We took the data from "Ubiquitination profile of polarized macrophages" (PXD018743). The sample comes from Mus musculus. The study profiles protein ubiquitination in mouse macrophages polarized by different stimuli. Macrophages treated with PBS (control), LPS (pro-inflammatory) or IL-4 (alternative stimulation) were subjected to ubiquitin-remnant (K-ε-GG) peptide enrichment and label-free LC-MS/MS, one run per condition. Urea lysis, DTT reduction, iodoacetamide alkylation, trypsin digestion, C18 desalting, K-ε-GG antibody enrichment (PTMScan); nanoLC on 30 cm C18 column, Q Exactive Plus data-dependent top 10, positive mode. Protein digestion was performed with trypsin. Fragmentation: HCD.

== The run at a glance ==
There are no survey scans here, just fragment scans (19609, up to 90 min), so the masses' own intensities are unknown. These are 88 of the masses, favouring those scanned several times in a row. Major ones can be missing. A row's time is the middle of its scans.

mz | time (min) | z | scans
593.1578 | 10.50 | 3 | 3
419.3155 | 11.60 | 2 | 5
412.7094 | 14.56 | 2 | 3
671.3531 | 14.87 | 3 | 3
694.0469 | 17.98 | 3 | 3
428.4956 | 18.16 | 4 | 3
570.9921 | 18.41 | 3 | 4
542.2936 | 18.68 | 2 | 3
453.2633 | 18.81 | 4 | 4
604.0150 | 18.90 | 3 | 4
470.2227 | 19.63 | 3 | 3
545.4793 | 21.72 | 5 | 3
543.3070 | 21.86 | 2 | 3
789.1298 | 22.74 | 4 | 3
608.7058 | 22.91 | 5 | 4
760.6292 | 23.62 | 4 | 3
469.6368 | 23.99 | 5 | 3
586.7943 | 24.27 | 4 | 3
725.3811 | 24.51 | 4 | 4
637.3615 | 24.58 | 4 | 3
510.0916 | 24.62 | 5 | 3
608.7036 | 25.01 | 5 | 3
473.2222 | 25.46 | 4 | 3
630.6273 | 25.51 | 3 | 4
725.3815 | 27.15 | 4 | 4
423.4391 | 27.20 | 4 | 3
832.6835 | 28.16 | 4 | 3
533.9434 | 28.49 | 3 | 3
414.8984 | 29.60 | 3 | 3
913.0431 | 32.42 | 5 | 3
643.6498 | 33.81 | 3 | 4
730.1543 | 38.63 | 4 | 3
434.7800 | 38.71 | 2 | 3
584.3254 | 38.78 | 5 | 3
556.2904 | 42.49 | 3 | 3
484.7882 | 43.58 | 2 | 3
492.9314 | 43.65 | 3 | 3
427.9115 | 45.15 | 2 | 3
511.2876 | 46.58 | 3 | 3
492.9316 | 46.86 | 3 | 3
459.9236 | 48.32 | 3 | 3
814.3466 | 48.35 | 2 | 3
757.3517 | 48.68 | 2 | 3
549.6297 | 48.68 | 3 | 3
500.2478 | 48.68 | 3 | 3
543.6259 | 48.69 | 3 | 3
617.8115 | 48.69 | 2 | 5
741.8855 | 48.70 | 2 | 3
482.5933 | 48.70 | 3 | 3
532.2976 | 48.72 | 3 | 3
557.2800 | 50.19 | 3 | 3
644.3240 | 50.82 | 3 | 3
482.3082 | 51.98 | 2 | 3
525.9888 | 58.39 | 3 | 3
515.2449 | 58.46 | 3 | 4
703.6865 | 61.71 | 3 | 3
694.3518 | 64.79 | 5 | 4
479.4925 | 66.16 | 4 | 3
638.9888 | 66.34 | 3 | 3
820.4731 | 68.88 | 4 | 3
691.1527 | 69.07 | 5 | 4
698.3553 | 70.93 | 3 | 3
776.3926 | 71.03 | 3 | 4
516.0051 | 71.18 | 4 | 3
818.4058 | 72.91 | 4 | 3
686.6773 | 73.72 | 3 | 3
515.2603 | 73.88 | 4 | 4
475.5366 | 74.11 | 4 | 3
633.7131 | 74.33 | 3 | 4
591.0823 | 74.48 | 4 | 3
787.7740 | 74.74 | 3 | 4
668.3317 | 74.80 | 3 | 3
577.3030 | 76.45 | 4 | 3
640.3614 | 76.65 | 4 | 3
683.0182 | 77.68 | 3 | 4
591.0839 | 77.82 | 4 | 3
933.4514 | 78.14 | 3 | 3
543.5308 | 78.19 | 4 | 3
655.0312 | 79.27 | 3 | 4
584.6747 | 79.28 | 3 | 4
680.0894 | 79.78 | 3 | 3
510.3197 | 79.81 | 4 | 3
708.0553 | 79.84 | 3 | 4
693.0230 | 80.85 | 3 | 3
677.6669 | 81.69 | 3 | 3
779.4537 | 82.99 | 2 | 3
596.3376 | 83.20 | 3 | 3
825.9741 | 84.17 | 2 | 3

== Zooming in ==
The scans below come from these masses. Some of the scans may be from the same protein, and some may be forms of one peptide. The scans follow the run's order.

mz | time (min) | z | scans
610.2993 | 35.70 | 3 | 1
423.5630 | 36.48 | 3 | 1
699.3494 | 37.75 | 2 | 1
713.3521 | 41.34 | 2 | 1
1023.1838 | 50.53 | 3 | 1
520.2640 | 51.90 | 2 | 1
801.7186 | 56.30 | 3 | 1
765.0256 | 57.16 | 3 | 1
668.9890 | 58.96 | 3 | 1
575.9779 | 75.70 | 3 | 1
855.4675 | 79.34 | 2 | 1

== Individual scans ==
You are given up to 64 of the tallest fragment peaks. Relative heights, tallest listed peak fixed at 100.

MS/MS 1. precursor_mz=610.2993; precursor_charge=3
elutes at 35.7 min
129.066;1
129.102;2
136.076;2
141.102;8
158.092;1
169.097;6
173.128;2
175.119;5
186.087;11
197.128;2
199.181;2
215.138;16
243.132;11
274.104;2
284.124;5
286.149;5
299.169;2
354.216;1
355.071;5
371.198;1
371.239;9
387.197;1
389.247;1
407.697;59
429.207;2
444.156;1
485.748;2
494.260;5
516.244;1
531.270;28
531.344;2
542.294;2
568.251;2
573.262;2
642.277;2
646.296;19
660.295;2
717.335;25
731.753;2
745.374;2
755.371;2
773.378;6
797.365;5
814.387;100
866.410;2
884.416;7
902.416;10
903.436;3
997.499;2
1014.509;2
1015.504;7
Peak assignments: y1 +R = 175.119, y3 +PV = 371.239, y4 +C[Carbamidomethyl] = 531.270, y5 +D = 646.296, y6 +A = 717.335, y7 +P = 814.387, y7^2 = 407.697, y9 +SL = 1014.509, b2 +LE = 243.132, b4 +GK[GG] = 542.294, b8 = 902.416, b9 +L = 1015.504, y1-17 = 158.092, y3-17 = 354.216, b8-18 = 884.416, b9-18 = 997.499, a2 = 215.138, int(PA-28) = 141.102, int(PA) = 169.097, int(PV) = 197.128, int(SGE) = 274.104, int(PAD) = 284.124, int(GK[GG]S) = 387.197, int(EGK[GG]) = 429.207, int(PADC[Carbamidomethyl]) = 444.156, int(EGK[GG]S) = 516.244
Call: LEGK[GG]SGESLPADC[Carbamidomethyl]PVR
Confidence in the match: 0.99
From: E3 ubiquitin-protein ligase RNF213 (Rnf213, E9Q555)

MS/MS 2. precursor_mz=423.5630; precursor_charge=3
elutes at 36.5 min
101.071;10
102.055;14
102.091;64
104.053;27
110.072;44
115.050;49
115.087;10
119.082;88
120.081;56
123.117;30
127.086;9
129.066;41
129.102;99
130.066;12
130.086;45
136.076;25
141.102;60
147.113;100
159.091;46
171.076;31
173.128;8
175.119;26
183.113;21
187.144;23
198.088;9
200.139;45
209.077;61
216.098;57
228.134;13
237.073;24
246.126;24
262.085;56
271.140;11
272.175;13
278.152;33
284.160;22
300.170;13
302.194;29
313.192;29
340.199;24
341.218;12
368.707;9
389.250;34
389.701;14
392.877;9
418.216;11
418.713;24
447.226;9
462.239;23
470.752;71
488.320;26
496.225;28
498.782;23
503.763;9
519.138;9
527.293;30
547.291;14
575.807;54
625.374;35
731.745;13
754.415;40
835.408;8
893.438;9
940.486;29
Peak assignments: y1 +K = 147.113, y2 +K[GG] = 389.250, y3 +V = 488.320, y4 +H = 625.374, y4^2 = 313.192, y5 +E = 754.415, y6 +W = 940.486, y6^2 = 470.752, y7^2 +L = 527.293, b2 +TN = 216.098, y1-18 = 129.102, y1-17 = 130.086, y5-18^2 = 368.707, y6-17^2 = 462.239, y8-17^2 = 575.807, b2-18 = 198.088, imm(E) = 102.055, imm(H) = 110.072, imm(W) = 159.091
Call: TNLWEHVK[GG]K
Confidence in the match: 0.99
From: E3 ubiquitin-protein ligase RNF213 (Rnf213, E9Q555)

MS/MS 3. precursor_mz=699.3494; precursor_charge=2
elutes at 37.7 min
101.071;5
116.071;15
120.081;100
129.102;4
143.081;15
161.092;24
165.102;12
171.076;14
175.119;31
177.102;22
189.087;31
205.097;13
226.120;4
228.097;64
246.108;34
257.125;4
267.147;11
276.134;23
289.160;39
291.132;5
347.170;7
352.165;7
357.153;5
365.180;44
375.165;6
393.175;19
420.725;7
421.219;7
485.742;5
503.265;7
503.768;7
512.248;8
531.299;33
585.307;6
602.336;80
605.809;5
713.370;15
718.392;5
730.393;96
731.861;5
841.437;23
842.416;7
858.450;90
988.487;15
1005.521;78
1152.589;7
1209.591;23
Peak assignments: y1 +R = 175.119, y2 +N = 289.160, y3 +K[GG] = 531.299, y4 +A = 602.336, y5 +Q = 730.393, y6 +Q = 858.450, y7 +F = 1005.521, y7^2 = 503.265, y8 +F = 1152.589, b2 +ST = 189.087, b3 +G = 246.108, b4 +F = 393.175, y4-17 = 585.307, y5-17 = 713.370, y6-17^2 = 421.219, y7-17 = 988.487, b2-18 = 171.076, b3-18 = 228.097, b4-18 = 375.165, a2 = 161.092, a4 = 365.180, int(GF-28) = 177.102, int(GF) = 205.097, int(QQ) = 257.125, int(FQ) = 276.134, int(GFF) = 352.165, imm(Q) = 101.071, imm(F) = 120.081, y7^2 13C = 503.768
Call: STGFFQQAK[GG]NR
Confidence in the match: 0.99
From: E3 ubiquitin-protein ligase RNF213 (Rnf213, E9Q555)

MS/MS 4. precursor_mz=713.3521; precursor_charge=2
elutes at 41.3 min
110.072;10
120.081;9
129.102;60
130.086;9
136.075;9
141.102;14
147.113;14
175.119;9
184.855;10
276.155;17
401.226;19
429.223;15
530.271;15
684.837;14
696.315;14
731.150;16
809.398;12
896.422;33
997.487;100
Peak assignments: y1 +K = 147.113, y2 +E = 276.155, y5 +QYE = 696.315, y6 +L = 809.398, y7 +S = 896.422, y8 +T = 997.487, b2 +K[GG]W = 429.223, b3 +T = 530.271, y1-18 = 129.102, y1-17 = 130.086, a2 = 401.226, imm(Y) = 136.075
Call: K[GG]WTSLQYEEK
Confidence in the match: 0.99
From: E3 ubiquitin-protein ligase RNF213 (Rnf213, E9Q555)

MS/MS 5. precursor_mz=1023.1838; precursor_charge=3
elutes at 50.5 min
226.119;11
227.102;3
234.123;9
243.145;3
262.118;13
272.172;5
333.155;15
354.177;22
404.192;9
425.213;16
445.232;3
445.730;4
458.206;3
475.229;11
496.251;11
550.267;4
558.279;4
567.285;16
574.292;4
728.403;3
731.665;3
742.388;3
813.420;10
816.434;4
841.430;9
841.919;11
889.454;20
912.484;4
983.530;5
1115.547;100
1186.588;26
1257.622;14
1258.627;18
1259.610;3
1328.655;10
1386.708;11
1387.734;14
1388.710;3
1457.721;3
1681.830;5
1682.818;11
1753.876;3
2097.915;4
Peak assignments: y2 +PR = 272.172, y8 = 889.454, y8^2 = 445.232, y10 +PE = 1115.547, y10^2 = 558.279, y11 +A = 1186.588, y12 +A = 1257.622, y13 +A = 1328.655, y16 +PQQ = 1681.830, y16^2 = 841.430, b2 +NF = 262.118, b3 +A = 333.155, b4 +A = 404.192, b5 +A = 475.229, b6 +V = 574.292, b7 +K[GG] = 816.434, b13 = 1386.708, b14^2 +P = 742.388, b5-17 = 458.206, b25-17^2 = 1259.610, a2 = 234.123, int(PQ) = 226.119, int(PE) = 227.102, int(PQQ) = 354.177, int(APQQ) = 425.213, int(PQQAA) = 496.251, int(PQQAAA) = 567.285, y12 13C = 1258.627
Call: NFAAAVK[GG]TQQAAAPQQAAAPEPTSAFNPR
Confidence in the match: 0.99
From: E3 ubiquitin-protein ligase RNF213 (Rnf213, E9Q555)

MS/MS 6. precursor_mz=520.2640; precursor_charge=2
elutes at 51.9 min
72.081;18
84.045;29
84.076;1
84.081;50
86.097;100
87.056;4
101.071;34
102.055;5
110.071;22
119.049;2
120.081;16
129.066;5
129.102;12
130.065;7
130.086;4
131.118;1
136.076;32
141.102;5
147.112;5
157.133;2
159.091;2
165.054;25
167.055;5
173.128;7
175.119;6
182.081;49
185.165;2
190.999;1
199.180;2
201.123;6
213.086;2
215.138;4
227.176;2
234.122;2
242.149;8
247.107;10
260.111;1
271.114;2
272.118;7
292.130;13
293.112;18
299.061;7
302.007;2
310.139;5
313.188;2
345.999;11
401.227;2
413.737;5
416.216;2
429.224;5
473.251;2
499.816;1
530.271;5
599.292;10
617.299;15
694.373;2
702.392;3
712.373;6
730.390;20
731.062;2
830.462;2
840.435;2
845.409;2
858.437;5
Relative to scan 4, the neutral mass is about 386.18 Da lighter. The peaks in common include scan 4's b2 and b3. Shifted by that mass: scan 4's y5 to 310.139 (y2 here).
Peak assignments: y1 +Y = 182.081, y2 +Q = 310.139, b2 +K[GG]W = 429.224, b3 +T = 530.271, b4 +S = 617.299, b5 +L = 730.390, b6 +Q = 858.437, y2-18 = 292.130, y2-17 = 293.112, b4-18 = 599.292, b5-18 = 712.373, b6-18 = 840.435, a2 = 401.227, a5 = 702.392, int(SL-28) = 173.128, int(SL) = 201.123, int(LQ) = 242.149, imm(Q-17) = 84.045, imm(L/I) = 86.097, imm(Q) = 101.071, imm(Y) = 136.076, imm(W) = 159.091
Call: K[GG]WTSLQY
Confidence in the match: 0.99
From: E3 ubiquitin-protein ligase RNF213 (Rnf213, E9Q555)

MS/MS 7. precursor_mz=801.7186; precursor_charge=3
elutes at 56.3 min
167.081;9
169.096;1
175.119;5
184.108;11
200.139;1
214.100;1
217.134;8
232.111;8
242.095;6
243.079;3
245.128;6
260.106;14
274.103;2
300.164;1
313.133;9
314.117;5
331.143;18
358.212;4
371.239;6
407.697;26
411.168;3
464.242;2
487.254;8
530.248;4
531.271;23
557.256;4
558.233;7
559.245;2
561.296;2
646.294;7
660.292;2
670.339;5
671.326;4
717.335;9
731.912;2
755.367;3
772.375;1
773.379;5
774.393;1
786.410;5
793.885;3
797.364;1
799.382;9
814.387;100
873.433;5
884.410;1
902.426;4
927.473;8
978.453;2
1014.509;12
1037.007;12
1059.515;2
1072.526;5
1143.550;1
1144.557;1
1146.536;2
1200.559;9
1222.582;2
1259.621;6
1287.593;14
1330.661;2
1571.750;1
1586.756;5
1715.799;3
Against scan 1, the neutral mass is about 574.26 Da heavier. The peaks in common include scan 1's y1, y3, y4, y5, y6, y7, y7^2 and y9.
Peak assignments: y1 +R = 175.119, y3 +PV = 371.239, y4 +C[Carbamidomethyl] = 531.271, y5 +D = 646.294, y6 +A = 717.335, y7 +P = 814.387, y7^2 = 407.697, y8 +L = 927.473, y8^2 = 464.242, y9 +S = 1014.509, y10 +E = 1143.550, y11 +G = 1200.559, y12 +S = 1287.593, y14 +GK[GG] = 1586.756, y14^2 = 793.885, y15 +E = 1715.799, y18^2 +PFL = 1037.007, y19^2 +A = 1072.526, b2 +QM = 260.106, b3 +A = 331.143, y7-17 = 797.364, b2-18 = 242.095, b2-17 = 243.079, b3-18 = 313.133, b3-17 = 314.117, b4-17 = 411.168, b5-18 = 557.256, b5-17 = 558.233, b6-18 = 670.339, b6-17 = 671.326, b7-18 = 799.382, b14-18 = 1571.750, a2 = 232.111, int(AP) = 169.096, int(PF-28) = 217.134, int(PF) = 245.128, int(SGE) = 274.103, int(GK[GG]) = 300.164, int(PFL) = 358.212, int(PFLE) = 487.254, int(PFLEGK[GG]) = 786.410, y10 13C = 1144.557
Call: QMAPFLEGK[GG]SGESLPADC[Carbamidomethyl]PVR
Confidence in the match: 0.99
From: E3 ubiquitin-protein ligase RNF213 (Rnf213, E9Q555)

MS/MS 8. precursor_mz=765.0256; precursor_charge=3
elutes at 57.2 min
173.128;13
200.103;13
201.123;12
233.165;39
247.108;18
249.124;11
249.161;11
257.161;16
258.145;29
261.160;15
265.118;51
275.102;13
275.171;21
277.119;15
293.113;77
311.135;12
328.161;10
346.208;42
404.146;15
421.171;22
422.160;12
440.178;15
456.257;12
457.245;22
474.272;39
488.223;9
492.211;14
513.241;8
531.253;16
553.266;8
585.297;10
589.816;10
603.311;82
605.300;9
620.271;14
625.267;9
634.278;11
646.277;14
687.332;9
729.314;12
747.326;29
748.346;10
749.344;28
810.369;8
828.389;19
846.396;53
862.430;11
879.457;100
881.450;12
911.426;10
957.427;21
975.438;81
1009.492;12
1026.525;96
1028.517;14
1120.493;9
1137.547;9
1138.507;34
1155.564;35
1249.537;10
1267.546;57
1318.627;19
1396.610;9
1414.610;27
Peak assignments: y2 +QK = 275.171, y3 +A = 346.208, y4 +Q = 474.272, y5 +E = 603.311, y7 +IY = 879.457, y8 +F = 1026.525, y9 +E = 1155.564, y10 +Y = 1318.627, b5 = 531.253, b6 +D = 646.277, b7 +T = 747.326, b8 +V = 846.396, b9 +E = 975.438, b9^2 = 488.223, b10 +Y = 1138.507, b11 +E = 1267.546, b11^2 = 634.278, b12 +F = 1414.610, y2-18 = 257.161, y2-17 = 258.145, y4-18 = 456.257, y4-17 = 457.245, y5-18 = 585.297, y6-17 = 749.344, y7-17 = 862.430, y8-17 = 1009.492, b5-18 = 513.241, b7-18 = 729.314, b8-18 = 828.389, b9-18 = 957.427, b10-18 = 1120.493, b11-18 = 1249.537, b11-18^2 = 625.267, b12-18 = 1396.610, int(TV-28) = 173.128, int(QA) = 200.103, int(TV) = 201.123, int(FI-28) = 233.165, int(EF-28) = 249.124, int(FI) = 261.160, int(EY-28) = 265.118, int(EY-18) = 275.102, int(EF) = 277.119, int(EY) = 293.113, int(QAQ) = 328.161, int(YEQ) = 421.171, int(YEF) = 440.178, int(YEQA) = 492.211, int(YEFI) = 553.266
Call: GGSSK[GG]DTVEYEFIYEQAQK
Confidence in the match: 0.99
From: E3 ubiquitin-protein ligase RNF213 (Rnf213, E9Q555)

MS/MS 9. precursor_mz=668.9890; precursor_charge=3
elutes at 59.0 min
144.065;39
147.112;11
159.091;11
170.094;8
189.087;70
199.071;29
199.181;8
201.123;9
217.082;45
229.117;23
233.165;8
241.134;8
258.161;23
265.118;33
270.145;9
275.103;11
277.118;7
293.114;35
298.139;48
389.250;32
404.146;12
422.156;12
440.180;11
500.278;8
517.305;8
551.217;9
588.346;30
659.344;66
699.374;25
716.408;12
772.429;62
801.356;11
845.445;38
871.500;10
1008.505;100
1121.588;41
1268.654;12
Peak assignments: y1 +K = 147.112, y2 +K[GG] = 389.250, y3 +Q = 517.305, y4 +A = 588.346, y5 +Q = 716.408, y6 +E = 845.445, y7 +Y = 1008.505, y8 +I = 1121.588, y9 +F = 1268.654, b2 +DT = 217.082, y3-17 = 500.278, y5-17 = 699.374, b2-18 = 199.071, b3-18 = 298.139, a2 = 189.087, int(TV) = 201.123, int(VE) = 229.117, int(EY-28) = 265.118, int(EY-18) = 275.103, int(EF) = 277.118, int(EY) = 293.114, int(EYE-18) = 404.146, int(EYE) = 422.156, int(YEF) = 440.180
Call: DTVEYEFIYEQAQK[GG]K
Confidence in the match: 0.99
From: E3 ubiquitin-protein ligase RNF213 (Rnf213, E9Q555)

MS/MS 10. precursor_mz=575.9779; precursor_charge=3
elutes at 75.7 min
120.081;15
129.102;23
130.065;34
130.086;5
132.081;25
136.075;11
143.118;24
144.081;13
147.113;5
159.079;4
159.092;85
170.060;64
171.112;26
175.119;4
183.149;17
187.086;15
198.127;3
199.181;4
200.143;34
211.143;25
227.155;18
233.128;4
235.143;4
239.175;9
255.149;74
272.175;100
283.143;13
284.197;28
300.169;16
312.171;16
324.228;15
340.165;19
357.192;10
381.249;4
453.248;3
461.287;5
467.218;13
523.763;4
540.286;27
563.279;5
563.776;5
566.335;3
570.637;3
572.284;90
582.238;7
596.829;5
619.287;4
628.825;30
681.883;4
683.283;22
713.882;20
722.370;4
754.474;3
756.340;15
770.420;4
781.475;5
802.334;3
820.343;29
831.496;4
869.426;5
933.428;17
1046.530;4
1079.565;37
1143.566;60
Peak assignments: y1 +K = 147.113, y4 +C[Carbamidomethyl]M[Oxidation]Q = 582.238, y5 +T = 683.283, y6 +H = 820.343, y7 +L = 933.428, y7^2 = 467.218, y8^2 +L = 523.763, y9 +P = 1143.566, y9^2 = 572.284, y10^2 +L = 628.825, y12^2 +GI = 713.882, y13^2 +L = 770.420, b2 +WL = 300.169, b3 +G = 357.192, y1-18 = 129.102, y1-17 = 130.086, y5-64 = 619.287, y6-64 = 756.340, y6-18 = 802.334, y7-64 = 869.426, y9-64 = 1079.565, y9-64^2 = 540.286, y9-18^2 = 563.279, y9-17^2 = 563.776, y10-64^2 = 596.829, y12-64^2 = 681.883, a2 = 272.175, int(LG-28) = 143.118, int(LG) = 171.112, int(LP-28) = 183.149, int(LP) = 211.143, int(LGI) = 284.197, int(ILP) = 324.228, int(GILP) = 381.249, int(PLLH) = 461.287, imm(W) = 159.092
Call: WLGILPLLHTC[Carbamidomethyl]M[Oxidation]QK
Confidence in the match: 0.99
From: E3 ubiquitin-protein ligase RNF213 (Rnf213, E9Q555)

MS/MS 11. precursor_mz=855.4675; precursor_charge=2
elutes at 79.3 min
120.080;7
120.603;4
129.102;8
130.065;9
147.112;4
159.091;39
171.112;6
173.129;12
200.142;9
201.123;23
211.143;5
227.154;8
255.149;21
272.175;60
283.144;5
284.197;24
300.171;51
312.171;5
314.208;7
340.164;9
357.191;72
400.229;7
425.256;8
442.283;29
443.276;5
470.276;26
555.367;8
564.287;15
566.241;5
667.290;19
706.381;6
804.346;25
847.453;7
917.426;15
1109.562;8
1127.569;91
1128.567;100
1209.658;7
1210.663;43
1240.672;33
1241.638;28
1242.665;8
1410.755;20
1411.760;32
Relative to scan 10, the neutral mass is about 15.99 Da lighter. Shared peaks include that scan's b2, b3 and y1. Shifted by that mass: scan 10's y4 to 566.241, y5 to 667.290, y6 to 804.346, y7 to 917.426, y9 to 1127.569.
Peak assignments: y1 +K = 147.112, y4 +C[Carbamidomethyl]MQ = 566.241, y5 +T = 667.290, y6 +H = 804.346, y7 +L = 917.426, y9 +PL = 1127.569, y9^2 = 564.287, y12 +GIL = 1410.755, b2 +WL = 300.171, b3 +G = 357.191, b4 +I = 470.276, y1-18 = 129.102, y9-18 = 1109.562, a2 = 272.175, a4 = 442.283, int(LG) = 171.112, int(LP) = 211.143, int(LGI) = 284.197, imm(W) = 159.091, y9 13C = 1128.567, y12 13C = 1411.760
Call: WLGILPLLHTC[Carbamidomethyl]MQK
Confidence in the match: 0.99
From: E3 ubiquitin-protein ligase RNF213 (Rnf213, E9Q555)

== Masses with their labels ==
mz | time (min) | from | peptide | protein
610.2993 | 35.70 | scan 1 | LEGK[GG]SGESLPADC[Carbamidomethyl]PVR | Rnf213
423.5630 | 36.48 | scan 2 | TNLWEHVK[GG]K | Rnf213
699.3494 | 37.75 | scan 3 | STGFFQQAK[GG]NR | Rnf213
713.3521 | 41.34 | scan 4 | K[GG]WTSLQYEEK | Rnf213
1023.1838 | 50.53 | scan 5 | NFAAAVK[GG]TQQAAAPQQAAAPEPTSAFNPR | Rnf213
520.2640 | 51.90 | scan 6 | K[GG]WTSLQY | Rnf213
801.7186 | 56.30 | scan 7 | QMAPFLEGK[GG]SGESLPADC[Carbamidomethyl]PVR | Rnf213
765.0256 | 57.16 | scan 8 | GGSSK[GG]DTVEYEFIYEQAQK | Rnf213
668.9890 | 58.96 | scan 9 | DTVEYEFIYEQAQK[GG]K | Rnf213
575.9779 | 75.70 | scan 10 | WLGILPLLHTC[Carbamidomethyl]M[Oxidation]QK | Rnf213
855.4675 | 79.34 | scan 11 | WLGILPLLHTC[Carbamidomethyl]MQK | Rnf213

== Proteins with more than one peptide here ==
- Scans 1, 2, 3, 4, 5, 6, 7, 8, 9, 10 and 11: 10 peptides of E3 ubiquitin-protein ligase RNF213 (Rnf213, E9Q555). These scans cover residues 317-345, 425-444, 475-485, 547-556, 560-589 and 664-677 of its 5148 residues.